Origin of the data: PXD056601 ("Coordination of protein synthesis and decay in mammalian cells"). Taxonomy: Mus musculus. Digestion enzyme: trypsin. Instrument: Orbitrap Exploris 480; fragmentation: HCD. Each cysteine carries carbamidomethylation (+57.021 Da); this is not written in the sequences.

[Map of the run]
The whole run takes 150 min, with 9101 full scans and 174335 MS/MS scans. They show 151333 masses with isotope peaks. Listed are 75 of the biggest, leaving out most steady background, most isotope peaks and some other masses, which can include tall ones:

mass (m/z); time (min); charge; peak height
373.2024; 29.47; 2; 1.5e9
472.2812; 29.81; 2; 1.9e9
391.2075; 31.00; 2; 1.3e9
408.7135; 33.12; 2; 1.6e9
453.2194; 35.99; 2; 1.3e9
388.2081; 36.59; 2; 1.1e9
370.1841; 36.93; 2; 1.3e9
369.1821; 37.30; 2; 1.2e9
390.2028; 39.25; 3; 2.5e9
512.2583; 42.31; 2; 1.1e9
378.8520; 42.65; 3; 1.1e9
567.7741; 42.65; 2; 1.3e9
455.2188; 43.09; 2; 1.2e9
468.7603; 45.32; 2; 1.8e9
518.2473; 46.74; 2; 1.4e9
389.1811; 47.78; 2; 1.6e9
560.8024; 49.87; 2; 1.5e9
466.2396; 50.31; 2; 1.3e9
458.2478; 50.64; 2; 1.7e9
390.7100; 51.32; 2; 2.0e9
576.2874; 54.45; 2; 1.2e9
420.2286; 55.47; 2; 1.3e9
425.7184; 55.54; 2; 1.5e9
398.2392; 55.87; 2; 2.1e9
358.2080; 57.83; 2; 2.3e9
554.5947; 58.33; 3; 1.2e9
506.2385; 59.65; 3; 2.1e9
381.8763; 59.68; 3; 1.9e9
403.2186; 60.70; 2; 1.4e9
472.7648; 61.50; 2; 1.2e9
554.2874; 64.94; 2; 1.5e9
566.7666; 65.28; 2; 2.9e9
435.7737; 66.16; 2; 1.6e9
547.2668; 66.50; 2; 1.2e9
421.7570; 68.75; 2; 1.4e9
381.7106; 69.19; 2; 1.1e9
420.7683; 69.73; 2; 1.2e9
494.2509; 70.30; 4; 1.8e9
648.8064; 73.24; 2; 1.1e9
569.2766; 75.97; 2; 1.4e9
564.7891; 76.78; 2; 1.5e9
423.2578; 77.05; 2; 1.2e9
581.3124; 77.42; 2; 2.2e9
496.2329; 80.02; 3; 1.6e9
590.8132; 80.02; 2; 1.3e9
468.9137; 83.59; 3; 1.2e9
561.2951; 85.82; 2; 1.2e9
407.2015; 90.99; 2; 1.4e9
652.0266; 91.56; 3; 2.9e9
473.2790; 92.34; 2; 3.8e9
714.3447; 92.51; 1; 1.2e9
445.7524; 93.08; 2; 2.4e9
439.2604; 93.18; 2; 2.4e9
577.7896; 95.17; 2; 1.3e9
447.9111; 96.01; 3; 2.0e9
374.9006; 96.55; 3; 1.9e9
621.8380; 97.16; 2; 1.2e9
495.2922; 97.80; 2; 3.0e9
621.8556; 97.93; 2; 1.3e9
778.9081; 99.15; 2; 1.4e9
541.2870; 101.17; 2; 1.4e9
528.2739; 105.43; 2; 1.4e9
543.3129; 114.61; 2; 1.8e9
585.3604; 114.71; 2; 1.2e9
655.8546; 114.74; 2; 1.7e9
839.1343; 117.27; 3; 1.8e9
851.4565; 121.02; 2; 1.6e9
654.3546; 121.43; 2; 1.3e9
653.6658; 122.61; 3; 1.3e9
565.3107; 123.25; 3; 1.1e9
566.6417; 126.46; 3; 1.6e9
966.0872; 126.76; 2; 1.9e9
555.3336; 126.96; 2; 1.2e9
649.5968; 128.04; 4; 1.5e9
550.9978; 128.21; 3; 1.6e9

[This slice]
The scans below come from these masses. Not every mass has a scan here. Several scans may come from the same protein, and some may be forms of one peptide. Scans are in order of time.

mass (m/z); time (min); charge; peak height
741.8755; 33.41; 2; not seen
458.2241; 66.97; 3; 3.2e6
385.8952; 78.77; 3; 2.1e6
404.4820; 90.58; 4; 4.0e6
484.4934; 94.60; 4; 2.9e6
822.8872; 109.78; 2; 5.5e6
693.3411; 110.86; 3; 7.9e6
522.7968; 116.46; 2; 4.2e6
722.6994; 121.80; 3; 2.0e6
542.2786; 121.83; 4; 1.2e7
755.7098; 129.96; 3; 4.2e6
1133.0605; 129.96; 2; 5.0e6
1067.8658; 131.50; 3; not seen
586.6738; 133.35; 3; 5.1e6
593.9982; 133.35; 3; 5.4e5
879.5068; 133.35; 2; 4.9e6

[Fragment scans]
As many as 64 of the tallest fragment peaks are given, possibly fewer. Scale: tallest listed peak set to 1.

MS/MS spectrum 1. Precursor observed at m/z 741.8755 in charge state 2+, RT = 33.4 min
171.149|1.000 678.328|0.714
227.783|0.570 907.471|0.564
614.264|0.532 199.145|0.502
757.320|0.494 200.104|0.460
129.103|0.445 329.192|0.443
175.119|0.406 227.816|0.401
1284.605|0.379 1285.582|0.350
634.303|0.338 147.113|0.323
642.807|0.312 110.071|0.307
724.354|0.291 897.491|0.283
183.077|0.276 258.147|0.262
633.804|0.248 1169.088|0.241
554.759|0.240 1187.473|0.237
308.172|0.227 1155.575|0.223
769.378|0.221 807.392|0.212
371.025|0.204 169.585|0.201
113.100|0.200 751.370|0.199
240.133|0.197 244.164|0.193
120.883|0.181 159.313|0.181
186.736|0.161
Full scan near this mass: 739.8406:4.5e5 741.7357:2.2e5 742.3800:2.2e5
Peak identities: 110.071 immonium H; 129.103 y1-18; 147.113 y1; 171.149 a2; 199.145 b2; 258.147 y2-18; 554.759 b9(2+); 633.804 y10-18(2+); 634.303 y10-17(2+); 642.807 y10(2+); 751.370 y6-18; 769.378 y6; 897.491 y7; 1155.575 y9; 1284.605 y10
Peptide candidates:
#1 VVEEEKQEHVEK, probability 0.99
Protein: Microtubule-actin cross-linking factor 1, isoforms 1/2/3/4 (Macf1, Q9QXZ0)

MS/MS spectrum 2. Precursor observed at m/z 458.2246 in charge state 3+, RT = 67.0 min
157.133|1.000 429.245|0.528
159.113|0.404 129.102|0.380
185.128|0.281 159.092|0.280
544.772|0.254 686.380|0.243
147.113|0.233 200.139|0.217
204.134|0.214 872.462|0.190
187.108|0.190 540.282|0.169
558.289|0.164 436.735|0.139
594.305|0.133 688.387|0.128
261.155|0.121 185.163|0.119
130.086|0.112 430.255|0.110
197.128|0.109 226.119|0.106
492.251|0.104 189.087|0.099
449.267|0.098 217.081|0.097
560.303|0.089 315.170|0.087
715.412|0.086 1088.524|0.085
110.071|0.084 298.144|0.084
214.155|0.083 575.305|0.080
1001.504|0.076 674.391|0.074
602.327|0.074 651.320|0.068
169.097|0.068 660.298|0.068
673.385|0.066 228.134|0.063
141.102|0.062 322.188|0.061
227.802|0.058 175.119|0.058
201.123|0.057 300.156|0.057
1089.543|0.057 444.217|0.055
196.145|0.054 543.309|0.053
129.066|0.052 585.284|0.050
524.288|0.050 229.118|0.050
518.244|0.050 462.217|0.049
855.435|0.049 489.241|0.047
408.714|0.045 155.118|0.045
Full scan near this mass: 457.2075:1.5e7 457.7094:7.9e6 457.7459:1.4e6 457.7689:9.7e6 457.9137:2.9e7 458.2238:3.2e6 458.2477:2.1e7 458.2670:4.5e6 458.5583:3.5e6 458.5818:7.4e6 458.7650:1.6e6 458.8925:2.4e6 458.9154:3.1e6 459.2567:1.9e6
Peak identities: 110.071 immonium H; 129.102 y1-18; 130.086 y1-17; 147.113 y1; 159.113 a2; 169.097 b2-18; 187.108 b2; 298.144 b3-18; 651.320 b6
Peptide candidates:
#1 SVEPTHAPFMEK, probability 0.90
Protein: Microtubule-actin cross-linking factor 1, isoforms 1/2/3/4 (Macf1, Q9QXZ0)
Further peaks fit a co-eluting peptide: ALVSEWKEPQGK (3+, m/z 457.91): 185.128 b2; 204.134 y2; 429.245 y4; 558.289 y5; 686.380 y6; 872.462 y7; 1001.504 y8

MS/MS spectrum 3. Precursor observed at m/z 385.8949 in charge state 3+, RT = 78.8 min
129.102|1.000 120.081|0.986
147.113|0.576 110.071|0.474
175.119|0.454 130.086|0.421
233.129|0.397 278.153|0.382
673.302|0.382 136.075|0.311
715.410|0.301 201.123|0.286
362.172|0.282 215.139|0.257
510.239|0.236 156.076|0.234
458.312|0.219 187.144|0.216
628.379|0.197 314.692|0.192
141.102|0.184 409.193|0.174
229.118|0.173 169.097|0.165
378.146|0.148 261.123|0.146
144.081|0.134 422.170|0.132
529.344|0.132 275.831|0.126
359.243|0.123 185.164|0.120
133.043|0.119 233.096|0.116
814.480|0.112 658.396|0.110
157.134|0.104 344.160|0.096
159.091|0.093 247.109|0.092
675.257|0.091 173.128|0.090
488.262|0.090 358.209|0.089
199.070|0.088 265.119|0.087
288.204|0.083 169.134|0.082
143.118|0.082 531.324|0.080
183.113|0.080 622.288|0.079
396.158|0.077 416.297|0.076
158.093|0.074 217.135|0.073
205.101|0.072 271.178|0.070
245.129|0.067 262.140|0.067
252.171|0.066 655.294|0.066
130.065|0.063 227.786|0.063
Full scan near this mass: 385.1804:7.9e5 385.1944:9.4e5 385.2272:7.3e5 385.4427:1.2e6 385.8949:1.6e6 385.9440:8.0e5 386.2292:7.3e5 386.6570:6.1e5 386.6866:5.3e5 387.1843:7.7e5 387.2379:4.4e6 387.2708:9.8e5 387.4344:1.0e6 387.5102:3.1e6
Peak identities: 158.093 y1-17; 175.119 y1; 201.123 a2; 229.118 b2; 314.692 y5(2+); 358.209 y6(2+); 416.297 y3; 531.324 y4; 628.379 y5; 715.410 y6; 814.480 y7
Peptide candidates:
#1 LDLVSPDLKR, probability 0.99
Protein: Microtubule-actin cross-linking factor 1, isoforms 1/2/3/4 (Macf1, Q9QXZ0)

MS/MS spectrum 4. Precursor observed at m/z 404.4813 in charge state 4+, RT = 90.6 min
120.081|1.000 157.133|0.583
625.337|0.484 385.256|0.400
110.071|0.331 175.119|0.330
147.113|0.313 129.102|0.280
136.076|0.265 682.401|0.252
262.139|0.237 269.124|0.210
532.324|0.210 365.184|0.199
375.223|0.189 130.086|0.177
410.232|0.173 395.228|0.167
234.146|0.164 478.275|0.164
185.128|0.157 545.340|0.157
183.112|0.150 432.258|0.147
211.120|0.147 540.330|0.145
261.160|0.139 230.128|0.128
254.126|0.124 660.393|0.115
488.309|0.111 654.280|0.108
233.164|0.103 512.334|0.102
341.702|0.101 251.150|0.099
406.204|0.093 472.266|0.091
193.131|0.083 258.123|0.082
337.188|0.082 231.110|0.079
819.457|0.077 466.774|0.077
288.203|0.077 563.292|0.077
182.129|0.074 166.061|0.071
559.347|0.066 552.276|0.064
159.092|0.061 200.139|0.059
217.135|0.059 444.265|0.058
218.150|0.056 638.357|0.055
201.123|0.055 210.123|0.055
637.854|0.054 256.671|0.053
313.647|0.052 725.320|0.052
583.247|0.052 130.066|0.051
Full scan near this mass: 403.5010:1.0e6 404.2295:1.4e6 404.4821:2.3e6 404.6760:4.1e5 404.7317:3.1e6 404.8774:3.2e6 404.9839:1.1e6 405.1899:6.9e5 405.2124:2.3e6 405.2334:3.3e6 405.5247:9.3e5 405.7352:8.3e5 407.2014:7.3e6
Peak identities: 110.071 immonium H; 175.119 y1; 200.139 a2; 210.123 b2-18; 288.203 y2; 341.702 y6(2+); 395.228 b11(3+); 410.232 y7(2+); 432.258 y4; 466.774 y8(2+); 545.340 y5; 552.276 b6-18; 637.854 y12(2+); 638.357 y12(2+) 13C; 682.401 y6; 819.457 y7
Peptide candidates:
#1 QVLDGGIIHHISGLR, probability 0.99
Protein: Microtubule-actin cross-linking factor 1, isoforms 1/2/3/4 (Macf1, Q9QXZ0)
Further peaks fit a co-eluting peptide: AWHGMAALLDK (3+, m/z 404.88): 147.113 y1; 258.123 b2; 262.139 y2; 375.223 y3; 488.309 y4; 559.347 y5; 583.247 b5; 654.280 b6; 725.320 b7

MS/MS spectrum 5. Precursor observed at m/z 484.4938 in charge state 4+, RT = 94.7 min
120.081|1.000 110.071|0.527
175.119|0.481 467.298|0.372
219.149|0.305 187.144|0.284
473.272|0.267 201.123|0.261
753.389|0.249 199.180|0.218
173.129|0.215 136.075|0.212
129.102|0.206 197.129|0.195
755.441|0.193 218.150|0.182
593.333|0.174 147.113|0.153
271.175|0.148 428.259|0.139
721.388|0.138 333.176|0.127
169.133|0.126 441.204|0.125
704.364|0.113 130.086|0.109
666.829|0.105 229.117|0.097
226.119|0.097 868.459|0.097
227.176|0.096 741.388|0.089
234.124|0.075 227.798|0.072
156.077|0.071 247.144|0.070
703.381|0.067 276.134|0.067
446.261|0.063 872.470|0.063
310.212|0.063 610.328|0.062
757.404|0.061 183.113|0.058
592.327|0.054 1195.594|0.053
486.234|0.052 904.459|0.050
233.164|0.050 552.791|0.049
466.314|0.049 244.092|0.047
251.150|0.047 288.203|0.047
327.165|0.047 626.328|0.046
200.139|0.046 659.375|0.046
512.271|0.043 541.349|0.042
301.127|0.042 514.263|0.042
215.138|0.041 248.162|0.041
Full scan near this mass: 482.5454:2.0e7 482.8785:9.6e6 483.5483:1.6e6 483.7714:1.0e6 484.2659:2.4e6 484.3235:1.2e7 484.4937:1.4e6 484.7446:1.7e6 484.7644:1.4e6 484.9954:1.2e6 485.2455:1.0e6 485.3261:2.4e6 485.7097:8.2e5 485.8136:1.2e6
Peak identities: 110.071 immonium H; 120.081 immonium F; 129.102 y1-18; 130.086 y1-17; 136.075 immonium Y; 147.113 y1; 201.123 a2; 229.117 b2; 248.162 y2; 327.165 internal PQT; 473.272 y4; 592.327 y5-18; 610.328 y5; 666.829 y10(2+); 757.404 y6; 904.459 y7; 1195.594 y9
Peptide candidates:
#1 VENFIHYQFFHPQTK, probability 0.99
Protein: Microtubule-actin cross-linking factor 1, isoforms 1/2/3/4 (Macf1, Q9QXZ0)

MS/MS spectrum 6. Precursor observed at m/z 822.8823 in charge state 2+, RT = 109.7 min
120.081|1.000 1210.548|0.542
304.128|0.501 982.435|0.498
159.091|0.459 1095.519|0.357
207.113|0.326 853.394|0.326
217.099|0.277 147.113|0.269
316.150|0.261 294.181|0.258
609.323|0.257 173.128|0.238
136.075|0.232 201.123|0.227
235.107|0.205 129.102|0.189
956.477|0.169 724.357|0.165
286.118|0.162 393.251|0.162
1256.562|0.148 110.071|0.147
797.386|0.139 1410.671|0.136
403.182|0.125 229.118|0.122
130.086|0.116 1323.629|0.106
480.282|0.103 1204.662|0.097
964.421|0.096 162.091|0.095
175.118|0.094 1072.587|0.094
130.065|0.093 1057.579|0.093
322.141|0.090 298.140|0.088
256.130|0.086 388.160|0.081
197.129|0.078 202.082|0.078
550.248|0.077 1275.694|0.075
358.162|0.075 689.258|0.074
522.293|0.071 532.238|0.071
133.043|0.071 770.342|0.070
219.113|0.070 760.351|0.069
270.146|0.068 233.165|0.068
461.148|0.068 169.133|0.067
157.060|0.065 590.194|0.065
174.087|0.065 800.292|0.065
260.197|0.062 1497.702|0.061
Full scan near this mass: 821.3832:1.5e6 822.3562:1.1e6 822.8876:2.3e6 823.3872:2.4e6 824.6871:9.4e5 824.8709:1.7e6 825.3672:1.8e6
Peak identities: 120.081 immonium F; 129.102 y1-18; 130.086 y1-17; 147.113 y1; 173.128 internal SL-28; 201.123 internal SL; 207.113 a2; 217.099 b2-18; 229.118 internal LD; 235.107 b2; 294.181 y2; 298.140 internal SLD-18; 304.128 b3-18; 316.150 internal SLD; 322.141 b3; 358.162 internal DLE; 393.251 y3; 403.182 internal SSLD; 461.148 internal EEDS; 522.293 y4; 532.238 b5-18; 550.248 b5; 609.323 y5; 724.357 y6; 853.394 y7; 964.421 y8-18; 982.435 y8; 1095.519 y9; 1210.548 y10; 1323.629 y11; 1410.671 y12; 1497.702 y13
Peptide candidates:
#1 FSSLDLEEDSEVFK, probability 0.99
Protein: PDZ and LIM domain protein 2 (Pdlim2, Q8R1G6)
Further peaks fit a co-eluting peptide: NSWGSEWGMEGYIK (2+, m/z 822.36): 202.082 b2; 260.197 y2; 388.160 b3; 480.282 y4; 797.386 y7; 1256.562 y11

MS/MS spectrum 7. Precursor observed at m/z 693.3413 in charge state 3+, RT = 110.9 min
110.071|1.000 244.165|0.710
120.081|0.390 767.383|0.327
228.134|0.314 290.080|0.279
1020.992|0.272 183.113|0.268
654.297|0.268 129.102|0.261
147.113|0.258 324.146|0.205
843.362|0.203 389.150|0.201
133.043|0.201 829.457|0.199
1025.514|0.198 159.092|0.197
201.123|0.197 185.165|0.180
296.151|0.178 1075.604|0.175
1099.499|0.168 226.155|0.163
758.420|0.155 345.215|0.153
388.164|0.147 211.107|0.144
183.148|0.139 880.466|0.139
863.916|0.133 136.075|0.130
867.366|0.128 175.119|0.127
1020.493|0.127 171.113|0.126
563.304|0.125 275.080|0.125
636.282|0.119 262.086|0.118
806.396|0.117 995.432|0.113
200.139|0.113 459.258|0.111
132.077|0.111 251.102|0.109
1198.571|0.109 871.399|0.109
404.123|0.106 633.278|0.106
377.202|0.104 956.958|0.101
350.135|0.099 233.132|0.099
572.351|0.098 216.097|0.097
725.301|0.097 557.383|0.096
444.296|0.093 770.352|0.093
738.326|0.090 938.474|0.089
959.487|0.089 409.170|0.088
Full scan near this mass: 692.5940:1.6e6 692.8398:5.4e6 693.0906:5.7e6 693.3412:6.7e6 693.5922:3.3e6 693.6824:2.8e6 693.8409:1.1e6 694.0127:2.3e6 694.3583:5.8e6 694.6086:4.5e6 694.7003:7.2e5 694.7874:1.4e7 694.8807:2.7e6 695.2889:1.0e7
Peak identities: 110.071 immonium H; 120.081 immonium F; 129.102 y1-18; 147.113 y1; 350.135 internal SDF; 377.202 y3; 563.304 y5; 843.362 b7; 938.474 y8; 1025.514 y9
Peptide candidates:
#1 QFHETAEPISDFLSVTEK, probability 0.90
Protein: a variant or close relative of Microtubule-actin cross-linking factor 1, isoforms 1/2/3/4 (Macf1, Q9QXZ0)

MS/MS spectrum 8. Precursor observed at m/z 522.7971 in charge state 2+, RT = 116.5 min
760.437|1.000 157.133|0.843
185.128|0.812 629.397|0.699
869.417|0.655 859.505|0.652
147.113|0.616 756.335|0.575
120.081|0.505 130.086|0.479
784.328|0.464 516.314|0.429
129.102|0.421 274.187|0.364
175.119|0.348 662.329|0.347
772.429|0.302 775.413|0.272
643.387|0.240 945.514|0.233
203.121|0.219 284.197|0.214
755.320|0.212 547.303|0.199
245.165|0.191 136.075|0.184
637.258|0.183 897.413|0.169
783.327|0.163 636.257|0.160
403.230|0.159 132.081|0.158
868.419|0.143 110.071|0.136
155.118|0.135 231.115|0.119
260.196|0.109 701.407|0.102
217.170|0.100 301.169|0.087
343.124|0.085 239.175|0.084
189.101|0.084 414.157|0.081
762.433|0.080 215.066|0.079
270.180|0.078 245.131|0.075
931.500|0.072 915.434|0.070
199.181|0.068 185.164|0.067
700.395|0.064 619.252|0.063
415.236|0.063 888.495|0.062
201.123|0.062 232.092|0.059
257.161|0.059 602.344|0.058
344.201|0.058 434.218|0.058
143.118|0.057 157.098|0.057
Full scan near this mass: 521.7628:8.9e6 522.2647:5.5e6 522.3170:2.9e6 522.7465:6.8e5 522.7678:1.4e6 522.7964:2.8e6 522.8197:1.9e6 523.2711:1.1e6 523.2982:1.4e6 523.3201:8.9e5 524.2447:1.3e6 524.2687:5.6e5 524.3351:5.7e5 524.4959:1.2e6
Peak identities: 129.102 a2; 157.098 b2; 175.119 y1; 270.180 b3; 434.218 y3; 547.303 y4; 662.329 y5; 775.413 y6; 888.495 y7; 945.514 y8
Peptide candidates:
#1 VGLLDLMQR, probability 0.90
Protein: Microtubule-actin cross-linking factor 1, isoforms 1/2/3/4 (Macf1, Q9QXZ0)
Further peaks fit a co-eluting peptide: ALVMLLEVR (2+, m/z 522.32): 185.128 b2; 274.187 y2; 284.197 b3; 403.230 y3; 415.236 b4; 516.314 y4; 629.397 y5; 760.437 y6; 859.505 y7

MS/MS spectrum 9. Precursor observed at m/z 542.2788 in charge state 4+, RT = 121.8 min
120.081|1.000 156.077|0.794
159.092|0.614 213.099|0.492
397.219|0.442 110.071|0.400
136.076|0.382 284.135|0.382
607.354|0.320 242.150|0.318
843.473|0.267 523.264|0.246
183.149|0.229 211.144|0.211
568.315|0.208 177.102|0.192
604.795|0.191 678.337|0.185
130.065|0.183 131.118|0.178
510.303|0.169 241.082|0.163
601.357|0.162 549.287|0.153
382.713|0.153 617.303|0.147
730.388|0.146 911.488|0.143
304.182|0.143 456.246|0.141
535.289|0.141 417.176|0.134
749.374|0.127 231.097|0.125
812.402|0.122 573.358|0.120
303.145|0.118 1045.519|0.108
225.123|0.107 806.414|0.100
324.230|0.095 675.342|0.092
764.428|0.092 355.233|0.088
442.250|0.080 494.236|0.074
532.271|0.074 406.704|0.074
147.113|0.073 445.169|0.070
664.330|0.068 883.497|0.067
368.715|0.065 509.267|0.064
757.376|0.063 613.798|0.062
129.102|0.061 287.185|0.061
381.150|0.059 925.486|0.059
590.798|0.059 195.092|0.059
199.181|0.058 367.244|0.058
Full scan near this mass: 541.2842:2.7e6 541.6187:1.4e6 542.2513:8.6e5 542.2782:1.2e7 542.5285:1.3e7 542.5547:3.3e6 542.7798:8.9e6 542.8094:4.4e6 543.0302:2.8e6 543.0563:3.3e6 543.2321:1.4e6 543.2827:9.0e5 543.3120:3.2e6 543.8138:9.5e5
Peak identities: 110.071 immonium H; 120.081 immonium F; 136.076 immonium Y; 156.077 y1; 159.092 immonium W; 183.149 internal PI-28; 211.144 internal PI; 213.099 y2; 231.097 a2; 241.082 b2-18; 242.150 internal LAG; 284.135 y3; 304.182 y6(2+); 324.230 internal PLL; 355.233 internal LLAG; 367.244 internal PIR; 397.219 y4; 406.704 b7-17(2+); 445.169 b4-18; 510.303 y5; 523.264 b9-18(2+); 532.271 b9(2+); 601.357 internal PIRPH; 604.795 b10-18(2+); 607.354 y6; 613.798 b10(2+); 1045.519 b9-18
Peptide candidates:
#1 EEGFPIRPHYFWPLLAGH, probability 0.90
Protein: Leucine-rich PPR motif-containing protein, mitochondrial (Lrpprc, Q6PB66)

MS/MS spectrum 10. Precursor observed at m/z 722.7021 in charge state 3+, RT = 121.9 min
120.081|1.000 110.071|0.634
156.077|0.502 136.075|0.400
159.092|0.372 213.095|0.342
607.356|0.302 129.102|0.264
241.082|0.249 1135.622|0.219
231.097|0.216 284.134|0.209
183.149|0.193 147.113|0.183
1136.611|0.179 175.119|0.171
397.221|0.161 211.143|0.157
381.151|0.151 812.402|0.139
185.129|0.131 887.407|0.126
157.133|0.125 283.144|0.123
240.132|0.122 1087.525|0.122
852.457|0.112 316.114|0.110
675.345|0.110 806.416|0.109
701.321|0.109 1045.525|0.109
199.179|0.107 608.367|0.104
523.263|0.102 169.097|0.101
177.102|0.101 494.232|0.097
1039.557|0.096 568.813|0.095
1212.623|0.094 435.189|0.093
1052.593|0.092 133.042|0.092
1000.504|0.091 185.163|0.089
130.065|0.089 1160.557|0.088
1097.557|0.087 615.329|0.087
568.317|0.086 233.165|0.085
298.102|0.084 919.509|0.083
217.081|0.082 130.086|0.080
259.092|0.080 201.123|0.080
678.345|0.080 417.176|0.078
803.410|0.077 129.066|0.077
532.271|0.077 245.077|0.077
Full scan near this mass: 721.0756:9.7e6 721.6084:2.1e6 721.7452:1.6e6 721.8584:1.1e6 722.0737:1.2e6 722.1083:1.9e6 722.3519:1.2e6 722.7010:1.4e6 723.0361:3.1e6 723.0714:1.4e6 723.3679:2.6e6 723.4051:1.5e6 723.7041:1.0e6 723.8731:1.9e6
Same neutral mass as scan 9, in a different charge state and at about the same time. The peaks in common include that scan's b9(2+), y1, y2, y3, y4 and y6.
Peak identities: 110.071 immonium H; 120.081 immonium F; 129.066 internal AG; 136.075 immonium Y; 156.077 y1; 157.133 internal LA-28; 159.092 immonium W; 183.149 internal PI-28; 185.129 internal LA; 211.143 internal PI; 213.095 y2; 231.097 a2; 241.082 b2-18; 259.092 b2; 284.134 y3; 298.102 b3-18; 316.114 b3; 397.221 y4; 523.263 b9-18(2+); 532.271 b9(2+); 607.356 y6; 812.402 b7-17; 852.457 y14(2+); 1045.525 b9-18
Peptide candidates:
#1 EEGFPIRPHYFWPLLAGH, probability 0.99
Protein: Leucine-rich PPR motif-containing protein, mitochondrial (Lrpprc, Q6PB66)

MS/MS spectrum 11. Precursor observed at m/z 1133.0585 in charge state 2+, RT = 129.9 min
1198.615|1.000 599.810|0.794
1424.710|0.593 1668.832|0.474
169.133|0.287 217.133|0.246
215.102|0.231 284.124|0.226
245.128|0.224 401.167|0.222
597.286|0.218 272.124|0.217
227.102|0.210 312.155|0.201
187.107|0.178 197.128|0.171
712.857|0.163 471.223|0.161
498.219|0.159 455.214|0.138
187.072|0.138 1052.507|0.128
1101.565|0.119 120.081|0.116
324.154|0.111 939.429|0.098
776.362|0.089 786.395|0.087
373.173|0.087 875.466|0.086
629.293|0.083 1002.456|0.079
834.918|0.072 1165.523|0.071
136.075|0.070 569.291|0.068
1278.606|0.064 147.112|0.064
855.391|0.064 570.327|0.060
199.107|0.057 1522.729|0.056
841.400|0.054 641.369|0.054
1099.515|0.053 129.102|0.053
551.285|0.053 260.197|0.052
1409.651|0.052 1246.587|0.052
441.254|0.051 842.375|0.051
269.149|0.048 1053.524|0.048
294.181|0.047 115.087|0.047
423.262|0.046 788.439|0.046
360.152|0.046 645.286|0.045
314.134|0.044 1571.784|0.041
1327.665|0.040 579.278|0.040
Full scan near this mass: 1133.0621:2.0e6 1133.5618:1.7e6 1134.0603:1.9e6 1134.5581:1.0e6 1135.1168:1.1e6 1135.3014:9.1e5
Peak identities: 120.081 immonium F; 129.102 y1-18; 136.075 immonium Y; 147.112 y1; 169.133 internal PV-28; 187.072 internal GE; 187.107 a2; 197.128 internal PV; 199.107 internal EP-28; 215.102 b2; 217.133 internal PF-28; 227.102 internal EP; 245.128 internal PF; 260.197 y2; 272.124 b3; 284.124 internal GEP; 294.181 internal PVP; 314.134 internal PES; 324.154 internal PEP; 373.173 a4; 401.167 b4; 423.262 y3; 471.223 internal PFPE; 498.219 b5; 569.291 a6; 570.327 y4; 579.278 b6-18; 597.286 b6; 599.810 y10(2+); 629.293 internal PPESFA; 641.369 y5; 712.857 y12(2+); 786.395 y13(2+); 788.439 y6; 834.918 y14(2+); 841.400 b8; 875.466 y7; 1101.565 y9; 1198.615 y10; 1327.665 y11; 1424.710 y12; 1571.784 y13; 1668.832 y14
Peptide candidates:
#1 DVGEPVPFPEPPESFAFYIK, probability 0.99
Protein: Leucine-rich PPR motif-containing protein, mitochondrial (Lrpprc, Q6PB66)

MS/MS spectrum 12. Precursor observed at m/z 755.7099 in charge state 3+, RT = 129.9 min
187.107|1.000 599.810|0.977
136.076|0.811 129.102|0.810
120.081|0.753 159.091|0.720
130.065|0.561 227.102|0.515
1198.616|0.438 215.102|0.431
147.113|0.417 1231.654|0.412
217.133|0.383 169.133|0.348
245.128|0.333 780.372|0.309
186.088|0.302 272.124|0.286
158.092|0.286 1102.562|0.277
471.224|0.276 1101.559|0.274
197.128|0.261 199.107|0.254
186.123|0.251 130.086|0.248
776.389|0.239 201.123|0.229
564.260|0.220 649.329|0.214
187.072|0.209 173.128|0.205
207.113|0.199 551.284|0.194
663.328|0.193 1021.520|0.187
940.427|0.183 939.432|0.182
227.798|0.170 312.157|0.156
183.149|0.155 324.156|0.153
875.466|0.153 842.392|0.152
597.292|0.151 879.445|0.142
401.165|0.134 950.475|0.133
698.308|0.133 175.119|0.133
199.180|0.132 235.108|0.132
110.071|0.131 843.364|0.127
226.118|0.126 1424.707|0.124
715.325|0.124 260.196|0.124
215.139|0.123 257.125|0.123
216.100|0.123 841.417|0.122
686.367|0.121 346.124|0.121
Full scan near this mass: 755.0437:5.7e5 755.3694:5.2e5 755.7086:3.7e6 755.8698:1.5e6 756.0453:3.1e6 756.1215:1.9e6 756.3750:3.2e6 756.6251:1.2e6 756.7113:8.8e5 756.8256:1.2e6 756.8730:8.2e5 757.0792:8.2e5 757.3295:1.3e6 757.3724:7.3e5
Same neutral mass as scan 11, in a different charge state and at about the same time. Shared peaks include that scan's b6, y1, y2, y7, y9, y10, y10(2+) and y12.
Peak identities: 120.081 immonium F; 129.102 y1-18; 130.086 y1-17; 136.076 immonium Y; 147.113 y1; 187.107 a2; 215.102 b2; 260.196 y2; 272.124 b3; 324.156 internal PEP; 401.165 b4; 471.224 internal PFPE; 551.284 y9(2+); 597.292 b6; 599.810 y10(2+); 875.466 y7; 1101.559 y9; 1102.562 y9 13C; 1198.616 y10; 1424.707 y12
Peptide candidates:
#1 DVGEPVPFPEPPESFAFYIK, probability 0.99
Protein: Leucine-rich PPR motif-containing protein, mitochondrial (Lrpprc, Q6PB66)

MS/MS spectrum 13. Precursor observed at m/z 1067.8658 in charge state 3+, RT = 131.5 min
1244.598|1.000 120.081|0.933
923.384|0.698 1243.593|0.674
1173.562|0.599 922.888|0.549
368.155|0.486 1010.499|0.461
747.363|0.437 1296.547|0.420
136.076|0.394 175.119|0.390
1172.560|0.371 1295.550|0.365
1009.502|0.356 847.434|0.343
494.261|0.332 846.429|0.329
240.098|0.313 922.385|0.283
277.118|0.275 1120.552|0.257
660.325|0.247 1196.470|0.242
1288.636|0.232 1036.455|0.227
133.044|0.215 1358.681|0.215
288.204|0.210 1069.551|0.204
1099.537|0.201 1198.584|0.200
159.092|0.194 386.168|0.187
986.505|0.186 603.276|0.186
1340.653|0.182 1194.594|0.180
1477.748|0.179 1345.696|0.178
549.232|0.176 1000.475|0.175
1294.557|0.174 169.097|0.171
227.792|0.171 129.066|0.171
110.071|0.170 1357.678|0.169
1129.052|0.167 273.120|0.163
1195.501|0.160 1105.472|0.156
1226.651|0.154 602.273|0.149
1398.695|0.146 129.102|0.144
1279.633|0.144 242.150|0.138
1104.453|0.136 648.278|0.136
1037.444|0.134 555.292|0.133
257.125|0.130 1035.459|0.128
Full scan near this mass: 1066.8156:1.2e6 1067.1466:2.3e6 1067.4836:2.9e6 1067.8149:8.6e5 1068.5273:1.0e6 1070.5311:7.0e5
Peak identities: 110.071 immonium H; 120.081 immonium F; 175.119 y1; 240.098 b2-18; 368.155 b3-18; 386.168 b3; 1009.502 y17(2+); 1129.052 y19-17(2+); 1477.748 y12
Peptide candidates:
#1 EQQLQSTLQQAQGFHSEIEDFLLELNR, probability 0.60
Protein: Microtubule-actin cross-linking factor 1, isoforms 1/2/3/4 (Macf1, Q9QXZ0), if the peptide is right

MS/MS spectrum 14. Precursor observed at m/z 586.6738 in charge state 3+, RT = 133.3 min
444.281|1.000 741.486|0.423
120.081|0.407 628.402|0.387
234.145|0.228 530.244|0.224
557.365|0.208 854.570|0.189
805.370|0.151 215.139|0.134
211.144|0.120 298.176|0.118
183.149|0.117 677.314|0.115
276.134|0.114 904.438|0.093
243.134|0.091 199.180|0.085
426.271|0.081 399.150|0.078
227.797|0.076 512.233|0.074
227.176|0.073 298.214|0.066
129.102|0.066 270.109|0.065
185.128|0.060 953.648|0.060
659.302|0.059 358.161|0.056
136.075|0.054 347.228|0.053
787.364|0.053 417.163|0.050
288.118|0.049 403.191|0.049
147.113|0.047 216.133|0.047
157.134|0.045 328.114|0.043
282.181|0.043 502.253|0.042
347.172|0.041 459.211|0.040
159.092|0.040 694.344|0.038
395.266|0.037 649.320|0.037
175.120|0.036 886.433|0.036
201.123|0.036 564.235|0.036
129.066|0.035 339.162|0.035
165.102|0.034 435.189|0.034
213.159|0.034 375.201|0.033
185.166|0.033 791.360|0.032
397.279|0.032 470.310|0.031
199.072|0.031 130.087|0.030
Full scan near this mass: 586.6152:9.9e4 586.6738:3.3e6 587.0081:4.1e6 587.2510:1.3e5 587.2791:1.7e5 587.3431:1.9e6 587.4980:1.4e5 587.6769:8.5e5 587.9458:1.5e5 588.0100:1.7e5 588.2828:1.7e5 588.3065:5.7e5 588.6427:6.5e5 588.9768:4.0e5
Peak identities: 120.081 immonium F; 129.102 y1-18; 130.087 y1-17; 147.113 y1; 157.134 internal LA-28; 183.149 internal LP-28; 185.128 internal LA; 185.166 internal VL-28; 199.180 internal LL-28; 201.123 internal LS; 211.144 internal LP; 213.159 internal VL; 215.139 a2; 216.133 y2-18; 227.176 internal LL; 234.145 y2; 243.134 b2; 270.109 internal DTA-18; 276.134 internal FQ; 282.181 internal ALP; 288.118 internal DTA; 298.176 internal PLS; 298.214 internal LLA; 347.172 internal AFQ; 347.228 y3; 358.161 b3; 375.201 internal FQV; 395.266 internal LALP; 397.279 internal VLLA; 417.163 internal EDTA; 426.271 y4-18; 435.189 internal DTAF; 444.281 y4; 459.211 b4; 502.253 a5; 512.233 b5-18; 530.244 b5; 557.365 y5; 628.402 y6; 649.320 a6; 659.302 b6-18; 677.314 b6; 741.486 y7; 787.364 b7-18; 805.370 b7; 854.570 y8; 886.433 b8-18; 904.438 b8
Peptide candidates:
#1 LEDTAFQVLLALPLSK, probability 0.99
Protein: Leucine-rich PPR motif-containing protein, mitochondrial (Lrpprc, Q6PB66)

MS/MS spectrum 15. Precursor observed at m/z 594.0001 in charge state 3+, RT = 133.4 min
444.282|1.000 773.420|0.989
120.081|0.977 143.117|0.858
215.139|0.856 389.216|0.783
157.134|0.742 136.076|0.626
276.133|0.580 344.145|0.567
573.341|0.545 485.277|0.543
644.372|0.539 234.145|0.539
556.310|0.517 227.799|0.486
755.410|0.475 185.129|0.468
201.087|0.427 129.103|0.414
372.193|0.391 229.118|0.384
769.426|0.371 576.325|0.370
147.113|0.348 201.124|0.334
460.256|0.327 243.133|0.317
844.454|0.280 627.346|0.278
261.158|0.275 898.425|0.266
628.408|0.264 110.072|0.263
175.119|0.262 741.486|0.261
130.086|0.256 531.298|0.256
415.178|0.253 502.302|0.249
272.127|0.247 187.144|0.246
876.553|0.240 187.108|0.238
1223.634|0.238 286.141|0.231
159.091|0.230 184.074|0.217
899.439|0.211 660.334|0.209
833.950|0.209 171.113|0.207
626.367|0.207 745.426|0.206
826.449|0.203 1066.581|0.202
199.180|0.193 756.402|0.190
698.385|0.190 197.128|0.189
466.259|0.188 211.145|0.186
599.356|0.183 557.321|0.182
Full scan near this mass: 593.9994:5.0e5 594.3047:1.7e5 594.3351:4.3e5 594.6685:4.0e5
Against scan 14, this peptide measures about 21.98 Da heavier. The peaks in common include that scan's b2, y1, y2, y4, y6 and y7.
Peak identities: 120.081 immonium F; 129.103 y1-18; 130.086 y1-17; 147.113 y1; 215.139 a2; 234.145 y2; 243.133 b2; 444.282 y4; 556.310 y15(3+); 628.408 y6; 741.486 y7; 769.426 y14(2+); 833.950 y15(2+); 1223.634 b11
Peptide candidates:
#1 LEDTAFQVLLALPLSK + a sodium ion in place of a proton (+21.982 Da) (site open), probability 0.90
Protein: Leucine-rich PPR motif-containing protein, mitochondrial (Lrpprc, Q6PB66)

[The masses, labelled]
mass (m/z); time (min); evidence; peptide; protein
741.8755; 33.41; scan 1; VVEEEKQEHVEK; Macf1
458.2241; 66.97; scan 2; SVEPTHAPFMEK; Macf1
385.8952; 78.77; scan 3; LDLVSPDLKR; Macf1
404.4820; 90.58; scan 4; QVLDGGIIHHISGLR; Macf1
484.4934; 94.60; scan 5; VENFIHYQFFHPQTK; Macf1
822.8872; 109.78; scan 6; FSSLDLEEDSEVFK; Pdlim2
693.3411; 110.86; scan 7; QFHETAEPISDFLSVTEK; a variant or close relative of Macf1
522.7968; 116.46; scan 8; VGLLDLMQR; Macf1
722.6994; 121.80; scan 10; EEGFPIRPHYFWPLLAGH; Lrpprc
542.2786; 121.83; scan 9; EEGFPIRPHYFWPLLAGH; Lrpprc
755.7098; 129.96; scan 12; DVGEPVPFPEPPESFAFYIK; Lrpprc
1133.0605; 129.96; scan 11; DVGEPVPFPEPPESFAFYIK; Lrpprc
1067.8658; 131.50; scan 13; EQQLQSTLQQAQGFHSEIEDFLLELNR (uncertain); Macf1, if the peptide is right
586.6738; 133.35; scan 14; LEDTAFQVLLALPLSK; Lrpprc
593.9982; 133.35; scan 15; LEDTAFQVLLALPLSK and a sodium ion in place of a proton (+21.982 Da), position not fixed by the fragments; Lrpprc
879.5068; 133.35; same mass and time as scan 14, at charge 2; LEDTAFQVLLALPLSK; Lrpprc

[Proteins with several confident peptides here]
- Scans 1, 2, 3, 4, 5, 7 and 8: 7 peptides of Microtubule-actin cross-linking factor 1, isoforms 1/2/3/4 (Macf1, Q9QXZ0) or of its close relatives. Scan 13 may belong here too.
- Scans 9, 10, 11, 12, 14 and 15: 3 peptides of Leucine-rich PPR motif-containing protein, mitochondrial (Lrpprc, Q6PB66). These scans cover residues 349-364, 431-448 and 1363-1382 of its 1392 residues.